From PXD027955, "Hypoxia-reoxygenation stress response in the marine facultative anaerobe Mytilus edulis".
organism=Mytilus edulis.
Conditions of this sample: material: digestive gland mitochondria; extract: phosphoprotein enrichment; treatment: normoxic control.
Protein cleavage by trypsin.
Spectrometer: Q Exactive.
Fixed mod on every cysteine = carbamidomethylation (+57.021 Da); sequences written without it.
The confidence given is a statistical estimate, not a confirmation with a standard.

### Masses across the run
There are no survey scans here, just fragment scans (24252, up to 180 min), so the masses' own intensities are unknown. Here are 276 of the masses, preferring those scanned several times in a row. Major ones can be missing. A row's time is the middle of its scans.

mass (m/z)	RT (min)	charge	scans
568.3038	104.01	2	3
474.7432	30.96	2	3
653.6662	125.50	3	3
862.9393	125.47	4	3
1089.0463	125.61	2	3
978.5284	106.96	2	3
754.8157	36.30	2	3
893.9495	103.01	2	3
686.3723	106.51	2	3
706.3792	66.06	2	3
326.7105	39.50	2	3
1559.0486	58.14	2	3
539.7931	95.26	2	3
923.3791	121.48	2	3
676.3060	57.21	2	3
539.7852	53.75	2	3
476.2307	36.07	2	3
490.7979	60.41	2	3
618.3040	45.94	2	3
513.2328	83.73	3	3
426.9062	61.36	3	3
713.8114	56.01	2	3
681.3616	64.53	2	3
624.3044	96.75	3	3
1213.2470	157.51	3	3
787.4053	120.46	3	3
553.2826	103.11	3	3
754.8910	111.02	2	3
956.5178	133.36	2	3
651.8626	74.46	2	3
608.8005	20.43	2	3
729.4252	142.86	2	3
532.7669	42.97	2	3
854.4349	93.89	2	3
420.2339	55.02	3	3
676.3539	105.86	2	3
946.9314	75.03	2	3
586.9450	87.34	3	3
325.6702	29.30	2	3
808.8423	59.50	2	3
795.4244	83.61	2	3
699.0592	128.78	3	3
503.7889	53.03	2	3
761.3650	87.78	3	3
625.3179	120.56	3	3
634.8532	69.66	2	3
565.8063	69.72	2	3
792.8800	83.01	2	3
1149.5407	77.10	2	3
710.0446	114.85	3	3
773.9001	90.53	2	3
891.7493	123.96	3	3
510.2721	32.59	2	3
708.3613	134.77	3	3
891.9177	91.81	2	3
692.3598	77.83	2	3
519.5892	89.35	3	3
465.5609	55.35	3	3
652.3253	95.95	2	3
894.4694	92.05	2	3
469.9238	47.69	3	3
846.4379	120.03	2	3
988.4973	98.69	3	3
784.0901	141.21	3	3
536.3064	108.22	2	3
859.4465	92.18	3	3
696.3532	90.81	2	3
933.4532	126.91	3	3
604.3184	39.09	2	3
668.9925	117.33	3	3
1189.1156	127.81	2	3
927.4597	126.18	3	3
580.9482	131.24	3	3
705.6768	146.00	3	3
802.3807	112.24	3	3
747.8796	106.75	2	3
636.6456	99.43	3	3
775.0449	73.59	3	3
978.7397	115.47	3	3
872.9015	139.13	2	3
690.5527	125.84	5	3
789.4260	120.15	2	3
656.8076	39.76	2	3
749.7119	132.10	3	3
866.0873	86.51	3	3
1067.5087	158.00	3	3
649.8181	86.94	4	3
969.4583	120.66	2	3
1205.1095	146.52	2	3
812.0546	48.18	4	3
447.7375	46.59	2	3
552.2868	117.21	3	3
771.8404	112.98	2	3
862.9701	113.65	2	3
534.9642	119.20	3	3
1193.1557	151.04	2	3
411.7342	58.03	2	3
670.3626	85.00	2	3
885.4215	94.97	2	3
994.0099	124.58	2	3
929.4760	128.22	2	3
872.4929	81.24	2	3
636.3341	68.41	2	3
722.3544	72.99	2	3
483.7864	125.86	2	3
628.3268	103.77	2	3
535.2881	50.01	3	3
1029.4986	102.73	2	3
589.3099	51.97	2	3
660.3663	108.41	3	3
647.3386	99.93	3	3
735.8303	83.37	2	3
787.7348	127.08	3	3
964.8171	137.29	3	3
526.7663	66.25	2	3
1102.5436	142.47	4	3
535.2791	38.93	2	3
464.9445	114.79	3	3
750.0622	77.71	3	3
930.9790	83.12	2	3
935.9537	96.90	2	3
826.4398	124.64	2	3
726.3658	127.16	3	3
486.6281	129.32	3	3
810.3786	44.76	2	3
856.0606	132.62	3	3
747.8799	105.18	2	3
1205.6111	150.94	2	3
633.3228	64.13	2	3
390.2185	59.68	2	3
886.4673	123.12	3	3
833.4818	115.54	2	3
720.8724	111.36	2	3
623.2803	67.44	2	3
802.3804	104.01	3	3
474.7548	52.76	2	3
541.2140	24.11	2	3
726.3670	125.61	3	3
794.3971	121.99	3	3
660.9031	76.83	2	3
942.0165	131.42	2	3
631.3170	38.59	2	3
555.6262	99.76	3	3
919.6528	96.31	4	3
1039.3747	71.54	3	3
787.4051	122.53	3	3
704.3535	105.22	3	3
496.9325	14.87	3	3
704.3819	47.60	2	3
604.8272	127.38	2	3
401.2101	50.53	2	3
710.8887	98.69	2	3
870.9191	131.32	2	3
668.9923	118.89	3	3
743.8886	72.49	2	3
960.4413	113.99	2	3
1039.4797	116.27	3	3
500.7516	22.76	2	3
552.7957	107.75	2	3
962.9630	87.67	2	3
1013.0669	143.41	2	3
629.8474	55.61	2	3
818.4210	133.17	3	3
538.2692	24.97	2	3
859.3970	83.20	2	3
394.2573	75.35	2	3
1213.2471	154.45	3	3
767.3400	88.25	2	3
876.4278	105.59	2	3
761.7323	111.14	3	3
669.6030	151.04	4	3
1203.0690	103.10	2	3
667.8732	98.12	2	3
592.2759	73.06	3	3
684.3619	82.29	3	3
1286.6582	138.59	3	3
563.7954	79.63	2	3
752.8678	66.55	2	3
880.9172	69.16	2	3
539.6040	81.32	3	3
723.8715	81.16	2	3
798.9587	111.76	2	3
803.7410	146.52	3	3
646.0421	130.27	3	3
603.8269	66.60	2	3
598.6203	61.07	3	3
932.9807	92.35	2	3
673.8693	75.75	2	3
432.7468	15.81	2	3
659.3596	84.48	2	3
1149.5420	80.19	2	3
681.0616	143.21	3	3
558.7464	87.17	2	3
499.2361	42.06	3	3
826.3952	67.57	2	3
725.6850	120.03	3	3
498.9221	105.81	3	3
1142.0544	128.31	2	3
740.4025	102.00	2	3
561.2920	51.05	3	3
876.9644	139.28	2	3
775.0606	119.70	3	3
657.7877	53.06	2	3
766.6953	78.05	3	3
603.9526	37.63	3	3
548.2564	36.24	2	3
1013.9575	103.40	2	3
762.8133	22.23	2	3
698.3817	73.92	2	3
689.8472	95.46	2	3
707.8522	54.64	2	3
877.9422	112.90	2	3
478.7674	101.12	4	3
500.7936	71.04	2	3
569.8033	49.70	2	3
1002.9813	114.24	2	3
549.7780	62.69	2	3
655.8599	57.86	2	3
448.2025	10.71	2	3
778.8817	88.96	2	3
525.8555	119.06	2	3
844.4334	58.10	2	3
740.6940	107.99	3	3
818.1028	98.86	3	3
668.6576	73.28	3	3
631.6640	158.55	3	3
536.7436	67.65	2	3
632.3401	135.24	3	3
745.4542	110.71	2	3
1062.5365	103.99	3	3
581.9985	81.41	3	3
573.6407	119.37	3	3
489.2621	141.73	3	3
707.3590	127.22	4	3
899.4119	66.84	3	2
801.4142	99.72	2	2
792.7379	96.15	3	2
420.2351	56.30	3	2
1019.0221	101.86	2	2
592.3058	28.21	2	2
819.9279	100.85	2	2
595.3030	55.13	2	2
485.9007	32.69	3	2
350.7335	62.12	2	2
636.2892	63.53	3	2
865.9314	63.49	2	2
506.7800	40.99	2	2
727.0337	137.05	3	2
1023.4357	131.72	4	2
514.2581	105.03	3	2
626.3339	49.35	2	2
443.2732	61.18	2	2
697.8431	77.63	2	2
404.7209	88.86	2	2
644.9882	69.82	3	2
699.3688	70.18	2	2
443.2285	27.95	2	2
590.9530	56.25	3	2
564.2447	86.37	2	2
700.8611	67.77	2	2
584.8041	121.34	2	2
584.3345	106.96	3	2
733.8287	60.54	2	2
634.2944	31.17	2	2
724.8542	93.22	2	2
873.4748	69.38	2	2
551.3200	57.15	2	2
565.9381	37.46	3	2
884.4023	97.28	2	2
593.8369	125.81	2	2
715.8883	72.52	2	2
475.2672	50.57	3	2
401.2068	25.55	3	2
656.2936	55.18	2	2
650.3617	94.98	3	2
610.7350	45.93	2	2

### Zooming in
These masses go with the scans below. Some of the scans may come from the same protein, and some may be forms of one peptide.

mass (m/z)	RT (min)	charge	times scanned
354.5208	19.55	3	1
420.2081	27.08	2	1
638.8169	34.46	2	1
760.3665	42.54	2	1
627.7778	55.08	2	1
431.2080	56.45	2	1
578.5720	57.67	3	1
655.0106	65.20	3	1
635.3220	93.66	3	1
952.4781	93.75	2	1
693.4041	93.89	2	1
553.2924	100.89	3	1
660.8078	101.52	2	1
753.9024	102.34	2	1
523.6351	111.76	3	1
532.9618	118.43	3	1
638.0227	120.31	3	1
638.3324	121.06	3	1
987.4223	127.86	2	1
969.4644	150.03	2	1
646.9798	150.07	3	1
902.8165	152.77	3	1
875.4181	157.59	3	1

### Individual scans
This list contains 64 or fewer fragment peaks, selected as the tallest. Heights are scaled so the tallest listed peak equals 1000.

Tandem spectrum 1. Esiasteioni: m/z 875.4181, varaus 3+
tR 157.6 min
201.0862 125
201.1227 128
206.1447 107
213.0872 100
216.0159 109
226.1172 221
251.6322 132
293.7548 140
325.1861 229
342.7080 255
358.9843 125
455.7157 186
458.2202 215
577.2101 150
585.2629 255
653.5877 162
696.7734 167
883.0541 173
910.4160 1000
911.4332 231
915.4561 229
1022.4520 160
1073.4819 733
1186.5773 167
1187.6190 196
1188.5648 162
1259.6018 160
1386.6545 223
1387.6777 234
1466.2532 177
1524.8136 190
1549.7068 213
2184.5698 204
Ranked matches: {"TRPDDPLDYLAEYLFQNNPQVD picked at isotope +1": "85%"}
From: Adk (MEDL_53731, A0A8S3U7C8)
Peak labels:
201.0862 125 int(AE)
201.1227 128 ?
206.1447 107 ?
213.0872 100 int(PD)
216.0159 109 ?
226.1172 221 int(PQ)
251.6322 132 ?
293.7548 140 ?
325.1861 229 int(PQV)
342.7080 255 ?
358.9843 125 ?
455.7157 186 b8++
458.2202 215 y4
577.2101 150 ?
585.2629 255 b5
653.5877 162 ?
696.7734 167 ?
883.0541 173 ?
910.4160 1000 b8
911.4332 231 ?
915.4561 229 ?
1022.4520 160 ?
1073.4819 733 b9
1186.5773 167 b10
1187.6190 196 ?
1188.5648 162 ?
1259.6018 160 ?
1386.6545 223 b12
1387.6777 234 ?
1466.2532 177 ?
1524.8136 190 ?
1549.7068 213 b13
2184.5698 204 ?

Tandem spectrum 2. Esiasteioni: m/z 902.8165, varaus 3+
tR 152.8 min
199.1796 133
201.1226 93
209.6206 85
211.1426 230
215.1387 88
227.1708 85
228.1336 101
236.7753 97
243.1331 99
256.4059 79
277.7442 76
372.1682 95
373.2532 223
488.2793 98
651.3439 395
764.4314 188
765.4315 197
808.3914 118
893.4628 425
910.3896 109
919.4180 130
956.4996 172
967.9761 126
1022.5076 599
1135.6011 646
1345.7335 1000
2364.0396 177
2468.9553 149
Ranked matches: {"VLTDQLTGGAIEYPLIEEIYDVVR": "90%"}
From: RETSAT (MEDL_20503, A0A8S3RM98)
Peak labels:
199.1796 133 ?
201.1226 93 ?
209.6206 85 ?
211.1426 230 int(PL)
215.1387 88 int(LT)
227.1708 85 ?
228.1336 101 ?
236.7753 97 ?
243.1331 99 int(IE)
256.4059 79 ?
277.7442 76 ?
372.1682 95 ?
373.2532 223 y3
488.2793 98 y4
651.3439 395 y5
764.4314 188 y6
765.4315 197 ?
808.3914 118 ?
893.4628 425 y7
910.3896 109 ?
919.4180 130 ?
956.4996 172 b10
967.9761 126 ?
1022.5076 599 y8
1135.6011 646 y9
1345.7335 1000 y11
2364.0396 177 ?
2468.9553 149 ?

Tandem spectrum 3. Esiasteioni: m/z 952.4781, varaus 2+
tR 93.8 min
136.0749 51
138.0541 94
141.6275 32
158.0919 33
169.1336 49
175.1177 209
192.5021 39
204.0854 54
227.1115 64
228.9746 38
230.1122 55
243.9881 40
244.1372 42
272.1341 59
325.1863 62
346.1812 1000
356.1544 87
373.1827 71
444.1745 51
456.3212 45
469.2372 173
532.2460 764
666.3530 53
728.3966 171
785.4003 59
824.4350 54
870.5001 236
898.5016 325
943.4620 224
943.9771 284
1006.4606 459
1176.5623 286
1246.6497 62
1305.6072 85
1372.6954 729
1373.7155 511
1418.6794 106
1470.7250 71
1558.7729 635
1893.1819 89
Ranked matches: {"SRELLEGIPVYDADGNR": "99%"}
From: Sidoreflexin (MEDL_59934, A0A8S3UQR7)
Peak labels:
136.0749 51 Y immonium
138.0541 94 ?
141.6275 32 ?
158.0919 33 y1-NH3
169.1336 49 ?
175.1177 209 y1
192.5021 39 ?
204.0854 54 ?
227.1115 64 b2-NH3
228.9746 38 ?
230.1122 55 ?
243.9881 40 ?
244.1372 42 b2
272.1341 59 y2-NH3
325.1863 62 ?
346.1812 1000 y3
356.1544 87 b3-NH3
373.1827 71 b3
444.1745 51 ?
456.3212 45 ?
469.2372 173 b4-NH3
532.2460 764 y5
666.3530 53 ?
728.3966 171 b6
785.4003 59 b7
824.4350 54 ?
870.5001 236 a8
898.5016 325 b8
943.4620 224 precursor-H2O++
943.9771 284 precursor-NH3++
1006.4606 459 y9
1176.5623 286 y11
1246.6497 62 ?
1305.6072 85 y12
1372.6954 729 b12
1373.7155 511 ?
1418.6794 106 y13
1470.7250 71 ?
1558.7729 635 b14
1893.1819 89 ?

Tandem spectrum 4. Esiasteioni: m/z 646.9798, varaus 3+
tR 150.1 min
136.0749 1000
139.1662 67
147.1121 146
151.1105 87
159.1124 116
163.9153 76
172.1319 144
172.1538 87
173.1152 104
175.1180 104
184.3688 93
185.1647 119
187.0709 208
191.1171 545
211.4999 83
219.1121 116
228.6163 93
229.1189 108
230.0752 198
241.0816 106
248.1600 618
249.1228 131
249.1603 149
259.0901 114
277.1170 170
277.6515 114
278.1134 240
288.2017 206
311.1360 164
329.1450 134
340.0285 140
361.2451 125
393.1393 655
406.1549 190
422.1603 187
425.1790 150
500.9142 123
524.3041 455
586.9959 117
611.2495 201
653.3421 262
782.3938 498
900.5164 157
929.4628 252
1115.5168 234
Ranked matches: {"AFYNDVLGEFEEYITK picked at isotope +1": "99%"}
From: Ornithine aminotransferase (MEDL_41988, A0A8S3T5N3)
Peak labels:
136.0749 1000 Y immonium
139.1662 67 ?
147.1121 146 y1
151.1105 87 ?
159.1124 116 ?
163.9153 76 ?
172.1319 144 ?
172.1538 87 ?
173.1152 104 ?
175.1180 104 ?
184.3688 93 ?
185.1647 119 ?
187.0709 208 int(GE)
191.1171 545 a2
211.4999 83 ?
219.1121 116 b2
228.6163 93 ?
229.1189 108 ?
230.0752 198 int(ND)
241.0816 106 int(EE-H2O)
248.1600 618 y2
249.1228 131 int(EF-CO)
249.1603 149 ?
259.0901 114 int(EE)
277.1170 170 int(EF)
277.6515 114 ?
278.1134 240 int(YN)
288.2017 206 ?
311.1360 164 int(FY)
329.1450 134 int(NDV)
340.0285 140 ?
361.2451 125 y3
393.1393 655 int(YND)
406.1549 190 ?
422.1603 187 ?
425.1790 150 int(FYN)
500.9142 123 ?
524.3041 455 y4
586.9959 117 ?
611.2495 201 b5
653.3421 262 y5
782.3938 498 y6
900.5164 157 ?
929.4628 252 y7
1115.5168 234 y9

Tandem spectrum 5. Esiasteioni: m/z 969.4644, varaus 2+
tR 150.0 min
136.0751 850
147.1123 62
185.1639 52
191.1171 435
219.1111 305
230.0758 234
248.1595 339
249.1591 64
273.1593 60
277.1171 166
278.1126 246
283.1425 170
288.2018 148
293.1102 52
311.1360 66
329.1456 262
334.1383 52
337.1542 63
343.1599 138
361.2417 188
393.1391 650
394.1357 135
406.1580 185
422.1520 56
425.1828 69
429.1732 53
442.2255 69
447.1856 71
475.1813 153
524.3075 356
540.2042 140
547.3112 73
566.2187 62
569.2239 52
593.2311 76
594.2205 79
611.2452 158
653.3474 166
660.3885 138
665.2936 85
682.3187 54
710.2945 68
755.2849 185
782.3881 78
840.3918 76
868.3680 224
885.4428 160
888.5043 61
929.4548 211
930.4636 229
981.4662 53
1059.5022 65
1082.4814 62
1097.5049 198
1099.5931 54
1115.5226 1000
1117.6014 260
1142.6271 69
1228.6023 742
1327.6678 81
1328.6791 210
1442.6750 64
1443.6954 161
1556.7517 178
Ranked matches: {"AFYNDVLGEFEEYITK": "99%"}
From: Ornithine aminotransferase (MEDL_41988, A0A8S3T5N3)
Peak labels:
136.0751 850 Y immonium
147.1123 62 y1
185.1639 52 ?
191.1171 435 a2
219.1111 305 b2
230.0758 234 int(ND)
248.1595 339 y2
249.1591 64 ?
273.1593 60 ?
277.1171 166 int(EF)
278.1126 246 int(YN)
283.1425 170 int(FY-CO)
288.2018 148 ?
293.1102 52 int(EY)
311.1360 66 int(FY)
329.1456 262 int(NDV)
334.1383 52 int(GEF)
337.1542 63 ?
343.1599 138 ?
361.2417 188 y3
393.1391 650 int(YND)
394.1357 135 ?
406.1580 185 int(EFE)
422.1520 56 int(EEY)
425.1828 69 int(FYN)
429.1732 53 ?
442.2255 69 int(NDVL)
447.1856 71 ?
475.1813 153 ?
524.3075 356 y4
540.2042 140 int(FYND)
547.3112 73 ?
566.2187 62 ?
569.2239 52 int(FEEY)
593.2311 76 b5-H2O
594.2205 79 b5-NH3
611.2452 158 b5
653.3474 166 y5
660.3885 138 ?
665.2936 85 ?
682.3187 54 ?
710.2945 68 ?
755.2849 185 ?
782.3881 78 y6
840.3918 76 ?
868.3680 224 ?
885.4428 160 ?
888.5043 61 ?
929.4548 211 y7
930.4636 229 y7 isotope
981.4662 53 ?
1059.5022 65 ?
1082.4814 62 ?
1097.5049 198 y9-H2O
1099.5931 54 ?
1115.5226 1000 y9
1117.6014 260 ?
1142.6271 69 ?
1228.6023 742 y10
1327.6678 81 y11
1328.6791 210 ?
1442.6750 64 ?
1443.6954 161 ?
1556.7517 178 y13

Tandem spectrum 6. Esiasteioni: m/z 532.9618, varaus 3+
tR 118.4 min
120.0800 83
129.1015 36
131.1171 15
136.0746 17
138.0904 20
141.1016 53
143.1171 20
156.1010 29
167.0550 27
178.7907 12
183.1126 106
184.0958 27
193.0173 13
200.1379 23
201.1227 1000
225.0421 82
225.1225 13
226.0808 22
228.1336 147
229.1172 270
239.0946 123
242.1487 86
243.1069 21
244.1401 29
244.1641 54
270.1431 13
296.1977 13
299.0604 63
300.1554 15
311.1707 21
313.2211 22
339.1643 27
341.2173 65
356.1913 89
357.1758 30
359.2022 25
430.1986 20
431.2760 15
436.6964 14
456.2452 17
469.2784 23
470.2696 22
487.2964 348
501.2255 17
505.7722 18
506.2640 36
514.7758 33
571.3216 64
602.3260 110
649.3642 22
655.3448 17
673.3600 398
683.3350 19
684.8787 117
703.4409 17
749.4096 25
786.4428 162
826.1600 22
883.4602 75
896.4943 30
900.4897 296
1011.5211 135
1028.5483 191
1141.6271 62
Ranked matches: {"DLAGVIQNIADSRPK": "99%"}
From: Adk (MEDL_53731, A0A8S3U7C8)
Peak labels:
120.0800 83 ?
129.1015 36 y1-H2O
131.1171 15 ?
136.0746 17 ?
138.0904 20 ?
141.1016 53 ?
143.1171 20 ?
156.1010 29 ?
167.0550 27 ?
178.7907 12 ?
183.1126 106 ?
184.0958 27 ?
193.0173 13 ?
200.1379 23 int(NI-CO)
201.1227 1000 a2
225.0421 82 ?
225.1225 13 ?
226.0808 22 ?
228.1336 147 int(NI)
229.1172 270 b2
239.0946 123 ?
242.1487 86 int(IQ)
243.1069 21 int(QN)
244.1401 29 int(SR)
244.1641 54 y2
270.1431 13 ?
296.1977 13 ?
299.0604 63 ?
300.1554 15 b3
311.1707 21 ?
313.2211 22 ?
339.1643 27 b4-H2O
341.2173 65 int(VIQ)
356.1913 89 int(IQN)
357.1758 30 b4
359.2022 25 ?
430.1986 20 ?
431.2760 15 ?
436.6964 14 ?
456.2452 17 b5
469.2784 23 int(IQNI)
470.2696 22 y4-NH3
487.2964 348 y4
501.2255 17 ?
505.7722 18 y9-H2O++
506.2640 36 y9-NH3++
514.7758 33 y9++
571.3216 64 y10++
602.3260 110 y5
649.3642 22 y12++
655.3448 17 y6-H2O
673.3600 398 y6
683.3350 19 ?
684.8787 117 y13++
703.4409 17 ?
749.4096 25 ?
786.4428 162 y7
826.1600 22 ?
883.4602 75 y8-NH3
896.4943 30 ?
900.4897 296 y8
1011.5211 135 y9-NH3
1028.5483 191 y9
1141.6271 62 y10

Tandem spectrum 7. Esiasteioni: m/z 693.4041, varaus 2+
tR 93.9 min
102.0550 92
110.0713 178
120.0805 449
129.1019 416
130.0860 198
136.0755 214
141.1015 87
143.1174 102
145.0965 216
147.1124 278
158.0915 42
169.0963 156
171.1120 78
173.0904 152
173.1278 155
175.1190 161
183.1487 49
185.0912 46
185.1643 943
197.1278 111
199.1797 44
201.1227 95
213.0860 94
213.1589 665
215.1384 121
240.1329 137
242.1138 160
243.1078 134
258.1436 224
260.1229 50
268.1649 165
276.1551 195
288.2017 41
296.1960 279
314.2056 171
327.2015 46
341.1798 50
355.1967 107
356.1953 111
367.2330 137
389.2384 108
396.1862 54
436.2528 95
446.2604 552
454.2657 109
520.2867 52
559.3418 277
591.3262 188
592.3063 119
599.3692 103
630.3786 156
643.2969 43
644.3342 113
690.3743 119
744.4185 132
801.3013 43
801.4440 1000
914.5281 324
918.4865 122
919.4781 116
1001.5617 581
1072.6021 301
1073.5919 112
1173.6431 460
Ranked matches: {"VLTASIGNALGIEK": "99%"}
From: Uncharacterized protein (MEDL_56642, A0A8S3UQF4)
Peak labels:
102.0550 92 E immonium
110.0713 178 ?
120.0805 449 ?
129.1019 416 y1-H2O
130.0860 198 y1-NH3
136.0755 214 ?
141.1015 87 ?
143.1174 102 int(IG-CO)
145.0965 216 int(TA-CO)
147.1124 278 y1
158.0915 42 ?
169.0963 156 ?
171.1120 78 int(IG)
173.0904 152 int(TA)
173.1278 155 int(SI-CO)
175.1190 161 ?
183.1487 49 ?
185.0912 46 ?
185.1643 943 a2
197.1278 111 int(LT-H2O)
199.1797 44 ?
201.1227 95 int(SI)
213.0860 94 ?
213.1589 665 b2
215.1384 121 int(LT)
240.1329 137 ?
242.1138 160 int(TAS-H2O)
243.1078 134 int(GNA)
258.1436 224 y2-H2O
260.1229 50 int(TAS)
268.1649 165 ?
276.1551 195 y2
288.2017 41 ?
296.1960 279 b3-H2O
314.2056 171 b3
327.2015 46 ?
341.1798 50 ?
355.1967 107 ?
356.1953 111 ?
367.2330 137 b4-H2O
389.2384 108 y3
396.1862 54 ?
436.2528 95 ?
446.2604 552 y4
454.2657 109 b5-H2O
520.2867 52 ?
559.3418 277 y5
591.3262 188 ?
592.3063 119 ?
599.3692 103 ?
630.3786 156 y6
643.2969 43 ?
644.3342 113 ?
690.3743 119 ?
744.4185 132 y7
801.3013 43 ?
801.4440 1000 y8
914.5281 324 y9
918.4865 122 ?
919.4781 116 ?
1001.5617 581 y10
1072.6021 301 y11
1073.5919 112 ?
1173.6431 460 y12

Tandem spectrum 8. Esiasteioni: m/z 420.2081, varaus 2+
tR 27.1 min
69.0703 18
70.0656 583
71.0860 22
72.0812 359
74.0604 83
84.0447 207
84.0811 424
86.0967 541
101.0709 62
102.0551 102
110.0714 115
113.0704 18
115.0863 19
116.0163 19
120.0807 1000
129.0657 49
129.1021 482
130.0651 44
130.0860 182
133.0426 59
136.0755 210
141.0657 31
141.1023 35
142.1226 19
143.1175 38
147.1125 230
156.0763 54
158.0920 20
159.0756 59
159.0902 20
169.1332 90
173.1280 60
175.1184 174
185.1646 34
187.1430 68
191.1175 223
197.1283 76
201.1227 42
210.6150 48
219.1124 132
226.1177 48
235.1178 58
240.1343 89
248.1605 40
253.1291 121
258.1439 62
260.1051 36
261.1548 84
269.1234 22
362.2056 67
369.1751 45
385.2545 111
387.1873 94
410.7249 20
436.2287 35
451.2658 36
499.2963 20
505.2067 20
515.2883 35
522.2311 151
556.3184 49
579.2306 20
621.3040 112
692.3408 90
Ranked matches: {"FAVCTNK": "99%"}
From: Thioredoxin domain-containing protein (MEDL_39395, A0A8S3T5W7)
Peak labels:
69.0703 18 ?
70.0656 583 ?
71.0860 22 ?
72.0812 359 V immonium
74.0604 83 T immonium
84.0447 207 ?
84.0811 424 K-NH3 immonium
86.0967 541 ?
101.0709 62 ?
102.0551 102 ?
110.0714 115 ?
113.0704 18 ?
115.0863 19 ?
116.0163 19 ?
120.0807 1000 F immonium
129.0657 49 ?
129.1021 482 y1-H2O
130.0651 44 ?
130.0860 182 y1-NH3
133.0426 59 C(cam) immonium
136.0755 210 ?
141.0657 31 ?
141.1023 35 ?
142.1226 19 ?
143.1175 38 ?
147.1125 230 y1
156.0763 54 ?
158.0920 20 ?
159.0756 59 ?
159.0902 20 ?
169.1332 90 ?
173.1280 60 ?
175.1184 174 ?
185.1646 34 ?
187.1430 68 ?
191.1175 223 a2
197.1283 76 ?
201.1227 42 ?
210.6150 48 ?
219.1124 132 b2
226.1177 48 ?
235.1178 58 ?
240.1343 89 ?
248.1605 40 ?
253.1291 121 ?
258.1439 62 ?
260.1051 36 ?
261.1548 84 y2
269.1234 22 ?
362.2056 67 y3
369.1751 45 ?
385.2545 111 ?
387.1873 94 ?
410.7249 20 ?
436.2287 35 ?
451.2658 36 ?
499.2963 20 ?
505.2067 20 y4-NH3
515.2883 35 ?
522.2311 151 y4
556.3184 49 ?
579.2306 20 ?
621.3040 112 y5
692.3408 90 y6

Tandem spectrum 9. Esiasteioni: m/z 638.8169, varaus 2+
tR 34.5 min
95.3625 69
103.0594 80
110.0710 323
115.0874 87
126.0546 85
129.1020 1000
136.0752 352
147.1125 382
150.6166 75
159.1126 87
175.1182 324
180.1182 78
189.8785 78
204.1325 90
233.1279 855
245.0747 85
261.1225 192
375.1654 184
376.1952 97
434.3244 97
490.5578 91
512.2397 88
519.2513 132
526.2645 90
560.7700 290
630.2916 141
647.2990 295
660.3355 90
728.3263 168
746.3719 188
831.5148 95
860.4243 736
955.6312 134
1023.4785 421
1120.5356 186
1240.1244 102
Ranked matches: {"GVPYNVQNNSGK": "99%"}
From: RING-type E3 ubiquitin transferase (MEDL_42439, A0A8S3TKX2)
Peak labels:
95.3625 69 ?
103.0594 80 ?
110.0710 323 ?
115.0874 87 ?
126.0546 85 ?
129.1020 1000 a2
136.0752 352 Y immonium
147.1125 382 y1
150.6166 75 ?
159.1126 87 ?
175.1182 324 ?
180.1182 78 ?
189.8785 78 ?
204.1325 90 y2
233.1279 855 int(PY-CO)
245.0747 85 ?
261.1225 192 int(PY)
375.1654 184 int(PYN)
376.1952 97 ?
434.3244 97 ?
490.5578 91 ?
512.2397 88 y9++
519.2513 132 y5
526.2645 90 ?
560.7700 290 y10++
630.2916 141 y6-NH3
647.2990 295 y6
660.3355 90 ?
728.3263 168 ?
746.3719 188 y7
831.5148 95 ?
860.4243 736 y8
955.6312 134 ?
1023.4785 421 y9
1120.5356 186 y10
1240.1244 102 ?

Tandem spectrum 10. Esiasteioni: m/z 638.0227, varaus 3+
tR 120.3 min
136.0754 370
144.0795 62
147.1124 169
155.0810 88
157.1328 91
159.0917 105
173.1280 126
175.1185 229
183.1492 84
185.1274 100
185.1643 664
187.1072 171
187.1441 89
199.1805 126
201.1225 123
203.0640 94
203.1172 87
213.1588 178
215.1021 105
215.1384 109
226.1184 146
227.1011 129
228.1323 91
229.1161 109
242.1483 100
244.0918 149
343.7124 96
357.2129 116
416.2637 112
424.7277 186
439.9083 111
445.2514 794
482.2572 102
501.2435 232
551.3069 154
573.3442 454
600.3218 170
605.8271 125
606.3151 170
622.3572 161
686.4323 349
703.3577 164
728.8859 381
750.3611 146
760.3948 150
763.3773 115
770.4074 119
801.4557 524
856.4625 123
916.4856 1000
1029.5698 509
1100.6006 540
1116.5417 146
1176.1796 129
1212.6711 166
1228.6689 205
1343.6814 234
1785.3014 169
Ranked matches: {"IKDVIDQAIDDLKAQAR": "99%"}
From: Adk (MEDL_53731, A0A8S3U7C8)
Peak labels:
136.0754 370 ?
144.0795 62 ?
147.1124 169 ?
155.0810 88 ?
157.1328 91 int(AI-CO)
159.0917 105 ?
173.1280 126 ?
175.1185 229 y1
183.1492 84 ?
185.1274 100 int(AI)
185.1643 664 int(VI-CO)
187.1072 171 int(DV-CO)
187.1441 89 ?
199.1805 126 ?
201.1225 123 int(ID-CO)
203.0640 94 ?
203.1172 87 ?
213.1588 178 int(VI)
215.1021 105 int(DV)
215.1384 109 ?
226.1184 146 ?
227.1011 129 ?
228.1323 91 ?
229.1161 109 int(ID)
242.1483 100 ?
244.0918 149 int(DQ)
343.7124 96 y6++
357.2129 116 b3
416.2637 112 ?
424.7277 186 ?
439.9083 111 ?
445.2514 794 y4
482.2572 102 ?
501.2435 232 ?
551.3069 154 ?
573.3442 454 y5
600.3218 170 y16+++
605.8271 125 y11-H2O++
606.3151 170 y11-NH3++
622.3572 161 ?
686.4323 349 y6
703.3577 164 ?
728.8859 381 y13++
750.3611 146 ?
760.3948 150 ?
763.3773 115 ?
770.4074 119 ?
801.4557 524 y7
856.4625 123 ?
916.4856 1000 y8
1029.5698 509 y9
1100.6006 540 y10
1116.5417 146 ?
1176.1796 129 ?
1212.6711 166 ?
1228.6689 205 y11
1343.6814 234 y12
1785.3014 169 ?

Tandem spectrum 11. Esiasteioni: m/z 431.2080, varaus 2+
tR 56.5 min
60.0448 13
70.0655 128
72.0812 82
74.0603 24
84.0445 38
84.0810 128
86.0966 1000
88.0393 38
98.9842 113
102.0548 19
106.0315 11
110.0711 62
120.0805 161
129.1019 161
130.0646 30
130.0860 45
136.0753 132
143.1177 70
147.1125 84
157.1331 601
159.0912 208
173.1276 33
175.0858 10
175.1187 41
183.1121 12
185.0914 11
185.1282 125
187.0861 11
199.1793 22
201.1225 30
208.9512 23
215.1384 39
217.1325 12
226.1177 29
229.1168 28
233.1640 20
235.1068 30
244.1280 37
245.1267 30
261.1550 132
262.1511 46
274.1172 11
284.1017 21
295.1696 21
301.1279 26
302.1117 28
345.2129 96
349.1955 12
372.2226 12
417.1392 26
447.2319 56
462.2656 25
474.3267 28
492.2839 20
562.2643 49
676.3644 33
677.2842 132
Ranked matches: {"ALDDWNK": "98%"}
From: Tetraspanin (MEDL_50794, A0A8S3TXL2)
Peak labels:
60.0448 13 ?
70.0655 128 ?
72.0812 82 ?
74.0603 24 ?
84.0445 38 ?
84.0810 128 K-NH3 immonium
86.0966 1000 L/I immonium
88.0393 38 D immonium
98.9842 113 ?
102.0548 19 ?
106.0315 11 ?
110.0711 62 ?
120.0805 161 ?
129.1019 161 y1-H2O
130.0646 30 ?
130.0860 45 y1-NH3
136.0753 132 ?
143.1177 70 ?
147.1125 84 y1
157.1331 601 a2
159.0912 208 W immonium
173.1276 33 ?
175.0858 10 ?
175.1187 41 ?
183.1121 12 ?
185.0914 11 ?
185.1282 125 b2
187.0861 11 ?
199.1793 22 ?
201.1225 30 int(LD-CO)
208.9512 23 ?
215.1384 39 ?
217.1325 12 ?
226.1177 29 ?
229.1168 28 int(LD)
233.1640 20 ?
235.1068 30 ?
244.1280 37 y2-NH3
245.1267 30 ?
261.1550 132 y2
262.1511 46 ?
274.1172 11 int(DW-CO)
284.1017 21 ?
295.1696 21 ?
301.1279 26 int(WN)
302.1117 28 int(DW)
345.2129 96 ?
349.1955 12 ?
372.2226 12 ?
417.1392 26 int(DDW)
447.2319 56 y3
462.2656 25 ?
474.3267 28 ?
492.2839 20 ?
562.2643 49 y4
676.3644 33 ?
677.2842 132 y5

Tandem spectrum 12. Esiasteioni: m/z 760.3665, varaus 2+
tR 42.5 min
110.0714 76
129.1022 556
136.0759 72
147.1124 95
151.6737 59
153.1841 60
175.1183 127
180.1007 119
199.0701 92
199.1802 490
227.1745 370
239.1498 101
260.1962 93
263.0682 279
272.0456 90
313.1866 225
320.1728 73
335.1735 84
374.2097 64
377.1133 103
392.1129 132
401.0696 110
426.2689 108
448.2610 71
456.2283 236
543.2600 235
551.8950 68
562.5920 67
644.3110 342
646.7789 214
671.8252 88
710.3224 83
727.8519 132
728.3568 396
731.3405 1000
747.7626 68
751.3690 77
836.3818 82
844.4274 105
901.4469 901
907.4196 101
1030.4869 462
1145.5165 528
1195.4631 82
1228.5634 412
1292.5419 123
Ranked matches: no peptide assigned

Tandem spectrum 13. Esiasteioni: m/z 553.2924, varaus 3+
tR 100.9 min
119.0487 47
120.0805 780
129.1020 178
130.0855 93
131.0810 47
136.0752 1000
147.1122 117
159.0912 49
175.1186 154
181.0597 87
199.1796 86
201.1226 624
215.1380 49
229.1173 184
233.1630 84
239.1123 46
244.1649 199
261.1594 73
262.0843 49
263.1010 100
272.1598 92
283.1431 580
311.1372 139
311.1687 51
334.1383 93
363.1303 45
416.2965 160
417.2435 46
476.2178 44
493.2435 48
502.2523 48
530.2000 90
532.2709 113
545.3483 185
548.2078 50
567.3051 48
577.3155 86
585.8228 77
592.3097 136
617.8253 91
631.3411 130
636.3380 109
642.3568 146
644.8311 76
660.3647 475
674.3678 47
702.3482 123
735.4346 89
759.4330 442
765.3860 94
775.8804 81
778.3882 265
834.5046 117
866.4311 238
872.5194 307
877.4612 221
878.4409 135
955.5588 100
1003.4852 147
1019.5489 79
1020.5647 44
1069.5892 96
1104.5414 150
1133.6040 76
Ranked matches: {"YFLTNM[+15.9949]LVDELRK": "99%"}
From: Large ribosomal subunit protein bL17m (MEDL_42786, A0A8S3TEI0)
Peak labels:
119.0487 47 ?
120.0805 780 F immonium
129.1020 178 y1-H2O
130.0855 93 y1-NH3
131.0810 47 ?
136.0752 1000 Y immonium
147.1122 117 y1
159.0912 49 ?
175.1186 154 ?
181.0597 87 ?
199.1796 86 ?
201.1226 624 ?
215.1380 49 int(LT)
229.1173 184 ?
233.1630 84 int(FL-CO)
239.1123 46 ?
244.1649 199 ?
261.1594 73 int(FL)
262.0843 49 int(NM[+15.9949])
263.1010 100 ?
272.1598 92 ?
283.1431 580 a2
311.1372 139 b2
311.1687 51 ?
334.1383 93 ?
363.1303 45 int(TNM[+15.9949])
416.2965 160 y3
417.2435 46 ?
476.2178 44 int(LTNM[+15.9949])
493.2435 48 ?
502.2523 48 ?
530.2000 90 ?
532.2709 113 ?
545.3483 185 ?
548.2078 50 ?
567.3051 48 y9++
577.3155 86 ?
585.8228 77 y10-CH4SO++
592.3097 136 ?
617.8253 91 y10++
631.3411 130 ?
636.3380 109 ?
642.3568 146 y5-H2O
644.8311 76 ?
660.3647 475 y5
674.3678 47 y11++
702.3482 123 ?
735.4346 89 ?
759.4330 442 y6
765.3860 94 ?
775.8804 81 ?
778.3882 265 ?
834.5046 117 ?
866.4311 238 ?
872.5194 307 y7
877.4612 221 ?
878.4409 135 ?
955.5588 100 y8-CH4SO
1003.4852 147 ?
1019.5489 79 y8
1020.5647 44 ?
1069.5892 96 ?
1104.5414 150 ?
1133.6040 76 y9

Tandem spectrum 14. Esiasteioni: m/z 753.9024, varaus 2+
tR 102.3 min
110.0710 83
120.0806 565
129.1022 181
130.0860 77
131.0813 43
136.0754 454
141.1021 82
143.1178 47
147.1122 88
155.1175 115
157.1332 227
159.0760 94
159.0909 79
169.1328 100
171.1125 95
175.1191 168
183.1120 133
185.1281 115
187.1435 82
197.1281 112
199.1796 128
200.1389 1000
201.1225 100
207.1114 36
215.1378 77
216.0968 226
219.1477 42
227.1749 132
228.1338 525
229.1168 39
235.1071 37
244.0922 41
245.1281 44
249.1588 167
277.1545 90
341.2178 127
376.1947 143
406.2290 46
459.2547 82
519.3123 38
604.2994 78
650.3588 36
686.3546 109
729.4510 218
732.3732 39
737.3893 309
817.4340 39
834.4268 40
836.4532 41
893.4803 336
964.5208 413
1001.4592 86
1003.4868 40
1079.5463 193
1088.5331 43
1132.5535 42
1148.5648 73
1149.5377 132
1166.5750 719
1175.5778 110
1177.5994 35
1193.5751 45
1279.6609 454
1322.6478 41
Ranked matches: {"NIISDAGVSNTFLR": "99%"}
From: RETSAT (MEDL_20503, A0A8S3RM98)
Peak labels:
110.0710 83 ?
120.0806 565 F immonium
129.1022 181 ?
130.0860 77 ?
131.0813 43 ?
136.0754 454 ?
141.1021 82 ?
143.1178 47 ?
147.1122 88 ?
155.1175 115 ?
157.1332 227 ?
159.0760 94 ?
159.0909 79 ?
169.1328 100 ?
171.1125 95 ?
175.1191 168 y1
183.1120 133 int(IS-H2O)
185.1281 115 ?
187.1435 82 ?
197.1281 112 ?
199.1796 128 int(II-CO)
200.1389 1000 a2
201.1225 100 int(IS)
207.1114 36 ?
215.1378 77 ?
216.0968 226 int(NT)
219.1477 42 ?
227.1749 132 int(II)
228.1338 525 b2
229.1168 39 ?
235.1071 37 ?
244.0922 41 int(DAG)
245.1281 44 ?
249.1588 167 ?
277.1545 90 ?
341.2178 127 b3
376.1947 143 ?
406.2290 46 ?
459.2547 82 ?
519.3123 38 ?
604.2994 78 ?
650.3588 36 y5
686.3546 109 ?
729.4510 218 ?
732.3732 39 ?
737.3893 309 y6
817.4340 39 ?
834.4268 40 ?
836.4532 41 y7
893.4803 336 y8
964.5208 413 y9
1001.4592 86 ?
1003.4868 40 ?
1079.5463 193 y10
1088.5331 43 ?
1132.5535 42 ?
1148.5648 73 y11-H2O
1149.5377 132 y11-NH3
1166.5750 719 y11
1175.5778 110 ?
1177.5994 35 ?
1193.5751 45 ?
1279.6609 454 y12
1322.6478 41 ?

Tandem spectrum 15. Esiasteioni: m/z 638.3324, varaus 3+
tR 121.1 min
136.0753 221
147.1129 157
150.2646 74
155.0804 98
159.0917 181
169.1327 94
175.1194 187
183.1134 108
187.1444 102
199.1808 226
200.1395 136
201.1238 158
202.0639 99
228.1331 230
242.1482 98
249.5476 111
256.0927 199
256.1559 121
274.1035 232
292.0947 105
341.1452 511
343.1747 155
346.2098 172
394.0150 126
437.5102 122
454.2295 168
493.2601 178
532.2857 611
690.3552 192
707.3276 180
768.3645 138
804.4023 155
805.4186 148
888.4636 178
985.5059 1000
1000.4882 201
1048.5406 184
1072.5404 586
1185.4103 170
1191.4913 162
Ranked matches: {"GDTLGALNVSPDQLWQAK": "90%"}
From: Sidoreflexin (MEDL_59934, A0A8S3UQR7)
Peak labels:
136.0753 221 ?
147.1129 157 y1
150.2646 74 ?
155.0804 98 ?
159.0917 181 W immonium
169.1327 94 ?
175.1194 187 ?
183.1134 108 ?
187.1444 102 ?
199.1808 226 ?
200.1395 136 y2-H2O
201.1238 158 y2-NH3
202.0639 99 ?
228.1331 230 int(LN)
242.1482 98 int(QL)
249.5476 111 ?
256.0927 199 b3-H2O
256.1559 121 ?
274.1035 232 b3
292.0947 105 ?
341.1452 511 int(PDQ)
343.1747 155 ?
346.2098 172 y3
394.0150 126 ?
437.5102 122 ?
454.2295 168 int(PDQL)
493.2601 178 y8++
532.2857 611 y4
690.3552 192 ?
707.3276 180 ?
768.3645 138 int(PDQLWQ)
804.4023 155 ?
805.4186 148 ?
888.4636 178 y7
985.5059 1000 y8
1000.4882 201 ?
1048.5406 184 ?
1072.5404 586 y9
1185.4103 170 ?
1191.4913 162 ?

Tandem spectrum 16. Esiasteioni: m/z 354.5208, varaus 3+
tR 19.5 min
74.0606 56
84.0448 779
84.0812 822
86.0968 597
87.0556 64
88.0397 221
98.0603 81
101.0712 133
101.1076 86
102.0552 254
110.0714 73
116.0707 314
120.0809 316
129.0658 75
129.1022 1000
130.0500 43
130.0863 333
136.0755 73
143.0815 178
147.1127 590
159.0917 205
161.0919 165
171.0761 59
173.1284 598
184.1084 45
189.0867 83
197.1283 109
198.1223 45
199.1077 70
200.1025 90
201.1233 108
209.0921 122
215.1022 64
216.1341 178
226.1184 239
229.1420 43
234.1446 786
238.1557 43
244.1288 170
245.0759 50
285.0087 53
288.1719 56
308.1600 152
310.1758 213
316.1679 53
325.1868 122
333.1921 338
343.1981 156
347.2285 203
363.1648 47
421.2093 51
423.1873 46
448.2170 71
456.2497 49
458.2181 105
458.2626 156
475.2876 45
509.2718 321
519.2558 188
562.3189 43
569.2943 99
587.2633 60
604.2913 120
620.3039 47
Ranked matches: {"DKVDEQISK": "99%"}
From: Tetraspanin (MEDL_50794, A0A8S3TXL2)
Peak labels:
74.0606 56 y1++
84.0448 779 E-H2O immonium
84.0812 822 K-NH3 immonium
86.0968 597 L/I immonium
87.0556 64 ?
88.0397 221 a1
98.0603 81 ?
101.0712 133 Q immonium
101.1076 86 K immonium
102.0552 254 E immonium
110.0714 73 ?
116.0707 314 ?
120.0809 316 ?
129.0658 75 ?
129.1022 1000 y1-H2O
130.0500 43 ?
130.0863 333 y1-NH3
136.0755 73 ?
143.0815 178 ?
147.1127 590 y1
159.0917 205 ?
161.0919 165 ?
171.0761 59 ?
173.1284 598 ?
184.1084 45 ?
189.0867 83 ?
197.1283 109 ?
198.1223 45 ?
199.1077 70 ?
200.1025 90 ?
201.1233 108 ?
209.0921 122 ?
215.1022 64 ?
216.1341 178 a2
226.1184 239 b2-H2O
229.1420 43 y4-H2O++
234.1446 786 y2
238.1557 43 ?
244.1288 170 b2
245.0759 50 ?
285.0087 53 ?
288.1719 56 ?
308.1600 152 ?
310.1758 213 ?
316.1679 53 ?
325.1868 122 b3-H2O
333.1921 338 ?
343.1981 156 b3
347.2285 203 y3
363.1648 47 ?
421.2093 51 ?
423.1873 46 ?
448.2170 71 ?
456.2497 49 ?
458.2181 105 ?
458.2626 156 y4-NH3
475.2876 45 y4
509.2718 321 ?
519.2558 188 ?
562.3189 43 ?
569.2943 99 ?
587.2633 60 b5
604.2913 120 ?
620.3039 47 ?

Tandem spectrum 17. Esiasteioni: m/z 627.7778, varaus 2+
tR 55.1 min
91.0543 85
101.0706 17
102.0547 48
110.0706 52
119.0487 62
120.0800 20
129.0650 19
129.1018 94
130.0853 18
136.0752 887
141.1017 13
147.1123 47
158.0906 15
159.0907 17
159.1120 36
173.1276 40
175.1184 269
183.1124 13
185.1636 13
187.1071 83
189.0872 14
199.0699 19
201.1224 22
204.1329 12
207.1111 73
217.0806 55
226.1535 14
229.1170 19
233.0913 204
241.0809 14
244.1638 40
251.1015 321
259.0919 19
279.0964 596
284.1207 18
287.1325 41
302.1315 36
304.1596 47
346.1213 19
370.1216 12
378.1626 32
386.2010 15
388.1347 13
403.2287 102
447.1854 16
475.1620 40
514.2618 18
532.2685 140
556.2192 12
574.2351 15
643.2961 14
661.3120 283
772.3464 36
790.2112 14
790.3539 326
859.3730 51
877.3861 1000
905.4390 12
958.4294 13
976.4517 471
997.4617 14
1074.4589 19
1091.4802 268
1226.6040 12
Ranked matches: {"YDVSEEEVER": "99%"}
From: non-specific serine/threonine protein kinase (MEDL_55897, A0A8S3UD62)
Peak labels:
91.0543 85 ?
101.0706 17 ?
102.0547 48 E immonium
110.0706 52 ?
119.0487 62 ?
120.0800 20 ?
129.0650 19 ?
129.1018 94 ?
130.0853 18 ?
136.0752 887 Y immonium
141.1017 13 ?
147.1123 47 ?
158.0906 15 y1-NH3
159.0907 17 ?
159.1120 36 int(VS-CO)
173.1276 40 ?
175.1184 269 y1
183.1124 13 ?
185.1636 13 ?
187.1071 83 int(VS)
189.0872 14 int(SE-CO)
199.0699 19 int(SE-H2O)
201.1224 22 int(EV-CO)
204.1329 12 ?
207.1111 73 ?
217.0806 55 int(SE)
226.1535 14 ?
229.1170 19 int(EV)
233.0913 204 ?
241.0809 14 int(EE-H2O)
244.1638 40 ?
251.1015 321 a2
259.0919 19 int(EE)
279.0964 596 b2
284.1207 18 int(DVS-H2O)
287.1325 41 y2-NH3
302.1315 36 int(DVS)
304.1596 47 y2
346.1213 19 int(SEE)
370.1216 12 int(EEE-H2O)
378.1626 32 b3
386.2010 15 y3-NH3
388.1347 13 int(EEE)
403.2287 102 y3
447.1854 16 b4-H2O
475.1620 40 int(SEEE)
514.2618 18 y4-H2O
532.2685 140 y4
556.2192 12 ?
574.2351 15 ?
643.2961 14 y5-H2O
661.3120 283 y5
772.3464 36 y6-H2O
790.2112 14 ?
790.3539 326 y6
859.3730 51 y7-H2O
877.3861 1000 y7
905.4390 12 ?
958.4294 13 ?
976.4517 471 y8
997.4617 14 ?
1074.4589 19 y9-NH3
1091.4802 268 y9
1226.6040 12 ?

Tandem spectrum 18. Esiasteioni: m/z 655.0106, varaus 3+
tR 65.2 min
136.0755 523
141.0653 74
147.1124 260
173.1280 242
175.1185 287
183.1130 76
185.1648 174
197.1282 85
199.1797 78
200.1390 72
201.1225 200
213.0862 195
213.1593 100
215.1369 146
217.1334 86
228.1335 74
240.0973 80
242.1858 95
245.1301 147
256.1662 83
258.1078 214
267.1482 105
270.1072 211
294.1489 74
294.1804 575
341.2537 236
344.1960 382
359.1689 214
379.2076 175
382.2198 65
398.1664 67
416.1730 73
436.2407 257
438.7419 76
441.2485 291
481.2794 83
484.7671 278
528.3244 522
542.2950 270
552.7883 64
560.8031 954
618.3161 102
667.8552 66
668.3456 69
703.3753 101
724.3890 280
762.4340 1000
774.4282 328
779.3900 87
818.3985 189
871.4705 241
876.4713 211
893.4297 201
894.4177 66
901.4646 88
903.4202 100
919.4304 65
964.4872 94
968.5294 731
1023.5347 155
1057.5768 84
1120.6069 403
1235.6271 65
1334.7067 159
Ranked matches: {"GTEQVIVDPFNPHPQKR picked at isotope +1": "99%"}
From: E3 ubiquitin-protein ligase CBL (MEDL_9530, A0A8S3QJ78)
Peak labels:
136.0755 523 ?
141.0653 74 b2-H2O
147.1124 260 ?
173.1280 242 ?
175.1185 287 y1
183.1130 76 ?
185.1648 174 ?
197.1282 85 ?
199.1797 78 ?
200.1390 72 ?
201.1225 200 ?
213.0862 195 ?
213.1593 100 ?
215.1369 146 ?
217.1334 86 ?
228.1335 74 ?
240.0973 80 ?
242.1858 95 ?
245.1301 147 ?
256.1662 83 ?
258.1078 214 ?
267.1482 105 ?
270.1072 211 b3-H2O
294.1489 74 ?
294.1804 575 ?
341.2537 236 ?
344.1960 382 ?
359.1689 214 int(PFN)
379.2076 175 ?
382.2198 65 ?
398.1664 67 b4-H2O
416.1730 73 b4
436.2407 257 ?
438.7419 76 y7++
441.2485 291 ?
481.2794 83 ?
484.7671 278 ?
528.3244 522 y4
542.2950 270 ?
552.7883 64 ?
560.8031 954 y9++
618.3161 102 y10++
667.8552 66 y11++
668.3456 69 ?
703.3753 101 ?
724.3890 280 y12++
762.4340 1000 y6
774.4282 328 ?
779.3900 87 ?
818.3985 189 ?
871.4705 241 ?
876.4713 211 y7
893.4297 201 ?
894.4177 66 ?
901.4646 88 ?
903.4202 100 ?
919.4304 65 ?
964.4872 94 ?
968.5294 731 ?
1023.5347 155 y8
1057.5768 84 ?
1120.6069 403 y9
1235.6271 65 y10
1334.7067 159 y11

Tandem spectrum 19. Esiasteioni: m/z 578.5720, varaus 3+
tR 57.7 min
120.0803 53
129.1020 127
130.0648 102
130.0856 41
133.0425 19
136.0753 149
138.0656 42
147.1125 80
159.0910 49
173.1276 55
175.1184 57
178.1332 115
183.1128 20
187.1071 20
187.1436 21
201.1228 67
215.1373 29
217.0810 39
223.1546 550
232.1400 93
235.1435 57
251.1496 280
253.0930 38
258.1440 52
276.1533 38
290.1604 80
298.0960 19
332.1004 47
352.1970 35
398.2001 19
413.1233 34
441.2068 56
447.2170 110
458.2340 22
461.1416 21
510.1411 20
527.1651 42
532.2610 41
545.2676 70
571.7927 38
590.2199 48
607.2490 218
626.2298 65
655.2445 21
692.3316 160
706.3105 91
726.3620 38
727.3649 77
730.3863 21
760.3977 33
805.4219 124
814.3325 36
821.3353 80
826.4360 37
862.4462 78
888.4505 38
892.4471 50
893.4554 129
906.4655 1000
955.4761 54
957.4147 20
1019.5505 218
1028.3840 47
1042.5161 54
Ranked matches: {"VNCHDWTDVCGNEK": "99%"}
From: Thioredoxin domain-containing protein (MEDL_39395, A0A8S3T5W7)
Peak labels:
120.0803 53 ?
129.1020 127 y1-H2O
130.0648 102 y2-NH3++
130.0856 41 y1-NH3
133.0425 19 C(cam) immonium
136.0753 149 ?
138.0656 42 ?
147.1125 80 y1
159.0910 49 W immonium
173.1276 55 ?
175.1184 57 ?
178.1332 115 ?
183.1128 20 ?
187.1071 20 ?
187.1436 21 ?
201.1228 67 ?
215.1373 29 ?
217.0810 39 ?
223.1546 550 ?
232.1400 93 ?
235.1435 57 ?
251.1496 280 ?
253.0930 38 ?
258.1440 52 y2-H2O
276.1533 38 y2
290.1604 80 ?
298.0960 19 ?
332.1004 47 ?
352.1970 35 ?
398.2001 19 ?
413.1233 34 ?
441.2068 56 ?
447.2170 110 y4
458.2340 22 ?
461.1416 21 ?
510.1411 20 ?
527.1651 42 ?
532.2610 41 ?
545.2676 70 ?
571.7927 38 ?
590.2199 48 y5-NH3
607.2490 218 y5
626.2298 65 b5
655.2445 21 ?
692.3316 160 ?
706.3105 91 y6
726.3620 38 ?
727.3649 77 ?
730.3863 21 ?
760.3977 33 ?
805.4219 124 ?
814.3325 36 ?
821.3353 80 y7
826.4360 37 ?
862.4462 78 ?
888.4505 38 ?
892.4471 50 ?
893.4554 129 ?
906.4655 1000 ?
955.4761 54 ?
957.4147 20 ?
1019.5505 218 ?
1028.3840 47 b8
1042.5161 54 ?

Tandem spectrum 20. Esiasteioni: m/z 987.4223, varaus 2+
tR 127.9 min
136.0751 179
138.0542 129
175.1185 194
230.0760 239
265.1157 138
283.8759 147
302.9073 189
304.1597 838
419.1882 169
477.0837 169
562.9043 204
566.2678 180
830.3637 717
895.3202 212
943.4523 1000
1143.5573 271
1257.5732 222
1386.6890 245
Ranked matches: {"DNNDEENTVLTYFDER": "99%"}
From: Adk (MEDL_53731, A0A8S3U7C8)
Peak labels:
136.0751 179 Y immonium
138.0542 129 ?
175.1185 194 y1
230.0760 239 b2
265.1157 138 int(TY)
283.8759 147 ?
302.9073 189 ?
304.1597 838 y2
419.1882 169 y3
477.0837 169 ?
562.9043 204 ?
566.2678 180 ?
830.3637 717 y6
895.3202 212 ?
943.4523 1000 y7
1143.5573 271 y9
1257.5732 222 ?
1386.6890 245 ?

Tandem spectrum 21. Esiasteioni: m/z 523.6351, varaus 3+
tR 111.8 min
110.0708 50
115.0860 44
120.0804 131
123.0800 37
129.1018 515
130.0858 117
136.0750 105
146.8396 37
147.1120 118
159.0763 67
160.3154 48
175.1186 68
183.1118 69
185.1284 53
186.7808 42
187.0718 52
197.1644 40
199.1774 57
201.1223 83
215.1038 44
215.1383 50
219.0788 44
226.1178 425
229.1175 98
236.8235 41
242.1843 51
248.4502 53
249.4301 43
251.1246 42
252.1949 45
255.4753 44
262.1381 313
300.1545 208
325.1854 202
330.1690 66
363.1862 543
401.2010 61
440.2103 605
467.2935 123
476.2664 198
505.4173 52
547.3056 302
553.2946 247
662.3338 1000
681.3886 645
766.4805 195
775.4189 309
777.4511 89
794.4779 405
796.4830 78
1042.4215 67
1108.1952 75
Ranked matches: {"KLPQVDLIDALTDK": "99%"}
From: Thioredoxin domain-containing protein (MEDL_39395, A0A8S3T5W7)
Peak labels:
110.0708 50 ?
115.0860 44 ?
120.0804 131 ?
123.0800 37 ?
129.1018 515 y1-H2O
130.0858 117 y1-NH3
136.0750 105 ?
146.8396 37 ?
147.1120 118 y1
159.0763 67 int(DA-CO)
160.3154 48 ?
175.1186 68 ?
183.1118 69 ?
185.1284 53 int(AL)
186.7808 42 ?
187.0718 52 int(DA)
197.1644 40 ?
199.1774 57 ?
201.1223 83 int(DL-CO)
215.1038 44 ?
215.1383 50 int(LT)
219.0788 44 ?
226.1178 425 int(PQ)
229.1175 98 int(DL)
236.8235 41 ?
242.1843 51 b2
248.4502 53 ?
249.4301 43 ?
251.1246 42 ?
252.1949 45 ?
255.4753 44 ?
262.1381 313 y2
300.1545 208 int(IDA)
325.1854 202 int(PQV)
330.1690 66 ?
363.1862 543 y3
401.2010 61 int(DALT)
440.2103 605 int(PQVD)
467.2935 123 b4
476.2664 198 y4
505.4173 52 ?
547.3056 302 y5
553.2946 247 int(PQVDL)
662.3338 1000 y6
681.3886 645 b6
766.4805 195 a7
775.4189 309 y7
777.4511 89 b7-NH3
794.4779 405 b7
796.4830 78 ?
1042.4215 67 ?
1108.1952 75 ?

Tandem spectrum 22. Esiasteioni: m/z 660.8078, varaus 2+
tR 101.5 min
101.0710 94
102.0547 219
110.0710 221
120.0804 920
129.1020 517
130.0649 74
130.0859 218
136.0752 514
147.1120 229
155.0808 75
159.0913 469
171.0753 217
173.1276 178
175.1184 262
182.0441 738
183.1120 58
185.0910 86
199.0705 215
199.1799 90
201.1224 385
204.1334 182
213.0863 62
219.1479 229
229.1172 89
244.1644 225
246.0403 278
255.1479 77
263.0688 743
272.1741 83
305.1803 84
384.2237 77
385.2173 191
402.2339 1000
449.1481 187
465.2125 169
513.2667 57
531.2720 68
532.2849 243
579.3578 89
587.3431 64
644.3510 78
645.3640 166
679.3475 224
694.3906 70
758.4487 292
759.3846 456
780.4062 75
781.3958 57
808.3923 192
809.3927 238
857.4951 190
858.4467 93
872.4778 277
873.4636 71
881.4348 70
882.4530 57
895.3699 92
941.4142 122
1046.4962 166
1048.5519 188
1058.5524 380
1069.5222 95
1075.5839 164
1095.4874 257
Ranked matches: {"DM[+15.9949]WIDLEPTGK": "99%"}
From: Protein kinase C (MEDL_35234, A0A8S3SYU1)
Peak labels:
101.0710 94 ?
102.0547 219 E immonium
110.0710 221 ?
120.0804 920 ?
129.1020 517 y1-H2O
130.0649 74 ?
130.0859 218 y1-NH3
136.0752 514 ?
147.1120 229 y1
155.0808 75 ?
159.0913 469 W immonium
171.0753 217 ?
173.1276 178 ?
175.1184 262 ?
182.0441 738 ?
183.1120 58 ?
185.0910 86 ?
199.0705 215 b2-CH4SO
199.1799 90 ?
201.1224 385 ?
204.1334 182 y2
213.0863 62 ?
219.1479 229 ?
229.1172 89 ?
244.1644 225 ?
246.0403 278 ?
255.1479 77 ?
263.0688 743 b2
272.1741 83 ?
305.1803 84 y3
384.2237 77 y4-H2O
385.2173 191 ?
402.2339 1000 y4
449.1481 187 b3
465.2125 169 ?
513.2667 57 y5-H2O
531.2720 68 y5
532.2849 243 ?
579.3578 89 ?
587.3431 64 ?
644.3510 78 y6
645.3640 166 ?
679.3475 224 ?
694.3906 70 ?
758.4487 292 ?
759.3846 456 y7
780.4062 75 ?
781.3958 57 ?
808.3923 192 ?
809.3927 238 ?
857.4951 190 ?
858.4467 93 ?
872.4778 277 y8
873.4636 71 ?
881.4348 70 ?
882.4530 57 ?
895.3699 92 ?
941.4142 122 ?
1046.4962 166 ?
1048.5519 188 ?
1058.5524 380 y9
1069.5222 95 ?
1075.5839 164 ?
1095.4874 257 ?

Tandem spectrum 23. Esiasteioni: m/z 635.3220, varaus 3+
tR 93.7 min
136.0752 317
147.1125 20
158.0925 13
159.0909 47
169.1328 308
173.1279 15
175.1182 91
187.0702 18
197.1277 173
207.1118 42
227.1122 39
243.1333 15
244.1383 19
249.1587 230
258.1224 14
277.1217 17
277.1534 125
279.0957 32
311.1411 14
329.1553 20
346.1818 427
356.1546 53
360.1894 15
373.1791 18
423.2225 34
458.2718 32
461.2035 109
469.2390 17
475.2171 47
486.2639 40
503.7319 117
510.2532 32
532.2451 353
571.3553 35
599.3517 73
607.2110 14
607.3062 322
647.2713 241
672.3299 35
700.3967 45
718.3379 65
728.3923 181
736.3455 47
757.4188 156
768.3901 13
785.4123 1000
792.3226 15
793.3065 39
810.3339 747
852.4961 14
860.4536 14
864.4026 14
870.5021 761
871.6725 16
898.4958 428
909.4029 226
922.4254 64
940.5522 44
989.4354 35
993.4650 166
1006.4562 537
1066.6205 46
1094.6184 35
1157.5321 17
The same neutral mass as scan 3, at another charge and at about the same time. Shared peaks include that scan's b3, b6, b7, b8, y1, y3, y5 and y9.
Ranked matches: {"SRELLEGIPVYDADGNR": "99%"}
From: Sidoreflexin (MEDL_59934, A0A8S3UQR7)
Peak labels:
136.0752 317 Y immonium
147.1125 20 ?
158.0925 13 y1-NH3
159.0909 47 ?
169.1328 308 int(PV-CO)
173.1279 15 ?
175.1182 91 y1
187.0702 18 int(EG)
197.1277 173 int(PV)
207.1118 42 ?
227.1122 39 b2-NH3
243.1333 15 int(EL)
244.1383 19 b2
249.1587 230 ?
258.1224 14 ?
277.1217 17 ?
277.1534 125 ?
279.0957 32 int(YD)
311.1411 14 ?
329.1553 20 y3-NH3
346.1818 427 y3
356.1546 53 b3-NH3
360.1894 15 int(PVY)
373.1791 18 b3
423.2225 34 ?
458.2718 32 a4
461.2035 109 y4
469.2390 17 b4-NH3
475.2171 47 int(PVYD)
486.2639 40 b4
503.7319 117 y9++
510.2532 32 ?
532.2451 353 y5
571.3553 35 a5
599.3517 73 b5
607.2110 14 ?
607.3062 322 ?
647.2713 241 y6
672.3299 35 ?
700.3967 45 a6
718.3379 65 ?
728.3923 181 b6
736.3455 47 ?
757.4188 156 a7
768.3901 13 b7-NH3
785.4123 1000 b7
792.3226 15 y7-H2O
793.3065 39 y7-NH3
810.3339 747 y7
852.4961 14 ?
860.4536 14 ?
864.4026 14 ?
870.5021 761 a8
871.6725 16 ?
898.4958 428 b8
909.4029 226 y8
922.4254 64 ?
940.5522 44 ?
989.4354 35 y9-NH3
993.4650 166 ?
1006.4562 537 y9
1066.6205 46 a10
1094.6184 35 b10
1157.5321 17 ?
Probably mixed in: LYAWEPSFEK (2+, m/z 635.31): y1 147.11, b2 277.15, y3 423.22, y4 510.25, y5 607.31, y6 736.35, y7 922.43, y8 993.47

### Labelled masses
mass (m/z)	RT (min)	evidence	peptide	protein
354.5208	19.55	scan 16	DKVDEQISK	Tetraspanin (A0A8S3TXL2)
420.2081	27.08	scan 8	FAVCTNK	Thioredoxin domain-containing protein (A0A8S3T5W7)
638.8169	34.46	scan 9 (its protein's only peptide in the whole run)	GVPYNVQNNSGK	RING-type E3 ubiquitin transferase (A0A8S3TKX2) (rests on one peptide)
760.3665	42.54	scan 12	unlabelled	-
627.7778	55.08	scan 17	YDVSEEEVER	non-specific serine/threonine protein kinase (A0A8S3UD62)
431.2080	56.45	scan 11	ALDDWNK	Tetraspanin (A0A8S3TXL2)
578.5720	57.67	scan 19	VNCHDWTDVCGNEK	Thioredoxin domain-containing protein (A0A8S3T5W7)
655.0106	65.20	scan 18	GTEQVIVDPFNPHPQKR picked at isotope +1	E3 ubiquitin-protein ligase CBL (A0A8S3QJ78)
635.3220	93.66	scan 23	SRELLEGIPVYDADGNR	Sidoreflexin (A0A8S3UQR7)
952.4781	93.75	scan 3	SRELLEGIPVYDADGNR	Sidoreflexin (A0A8S3UQR7)
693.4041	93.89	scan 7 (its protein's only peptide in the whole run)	VLTASIGNALGIEK	Uncharacterized protein (A0A8S3UQF4) (rests on one peptide)
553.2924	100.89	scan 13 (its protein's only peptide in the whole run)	YFLTNM[+15.9949]LVDELRK	Large ribosomal subunit protein bL17m (A0A8S3TEI0) (rests on one peptide)
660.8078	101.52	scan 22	DM[+15.9949]WIDLEPTGK	Protein kinase C (A0A8S3SYU1)
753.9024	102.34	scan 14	NIISDAGVSNTFLR	RETSAT (A0A8S3RM98)
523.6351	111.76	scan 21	KLPQVDLIDALTDK	Thioredoxin domain-containing protein (A0A8S3T5W7)
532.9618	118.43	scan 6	DLAGVIQNIADSRPK	Adk (A0A8S3U7C8)
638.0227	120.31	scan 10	IKDVIDQAIDDLKAQAR	Adk (A0A8S3U7C8)
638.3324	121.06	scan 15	GDTLGALNVSPDQLWQAK	Sidoreflexin (A0A8S3UQR7)
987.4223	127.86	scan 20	DNNDEENTVLTYFDER	Adk (A0A8S3U7C8)
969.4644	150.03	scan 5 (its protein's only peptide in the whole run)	AFYNDVLGEFEEYITK	Ornithine aminotransferase (A0A8S3T5N3) (rests on one peptide)
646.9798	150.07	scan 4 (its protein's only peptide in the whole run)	AFYNDVLGEFEEYITK picked at isotope +1	Ornithine aminotransferase (A0A8S3T5N3) (rests on one peptide)
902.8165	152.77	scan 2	VLTDQLTGGAIEYPLIEEIYDVVR	RETSAT (A0A8S3RM98)
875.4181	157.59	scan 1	TRPDDPLDYLAEYLFQNNPQVD picked at isotope +1	Adk (A0A8S3U7C8)

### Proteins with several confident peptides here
- Scans 1, 6, 10 and 20: 4 peptides of Adk (MEDL_53731, A0A8S3U7C8). These scans cover residues 247-261, 388-404, 551-566 and 691-712 of its 712 residues.
- Scans 2 and 14: 2 peptides of RETSAT (MEDL_20503, A0A8S3RM98). These scans cover residues 99-122 and 429-442 of its 721 residues.
- Scans 3, 15 and 23: 2 peptides of Sidoreflexin (MEDL_59934, A0A8S3UQR7). These scans cover residues 42-59 and 185-201 of its 306 residues.
- Scans 8, 19 and 21: 3 peptides of Thioredoxin domain-containing protein (MEDL_39395, A0A8S3T5W7). These scans cover residues 165-171, 378-391 and 440-453 of its 864 residues.
- Scans 11 and 16: 2 peptides of Tetraspanin (MEDL_50794, A0A8S3TXL2). These scans cover residues 108-116 and 127-133 of its 225 residues.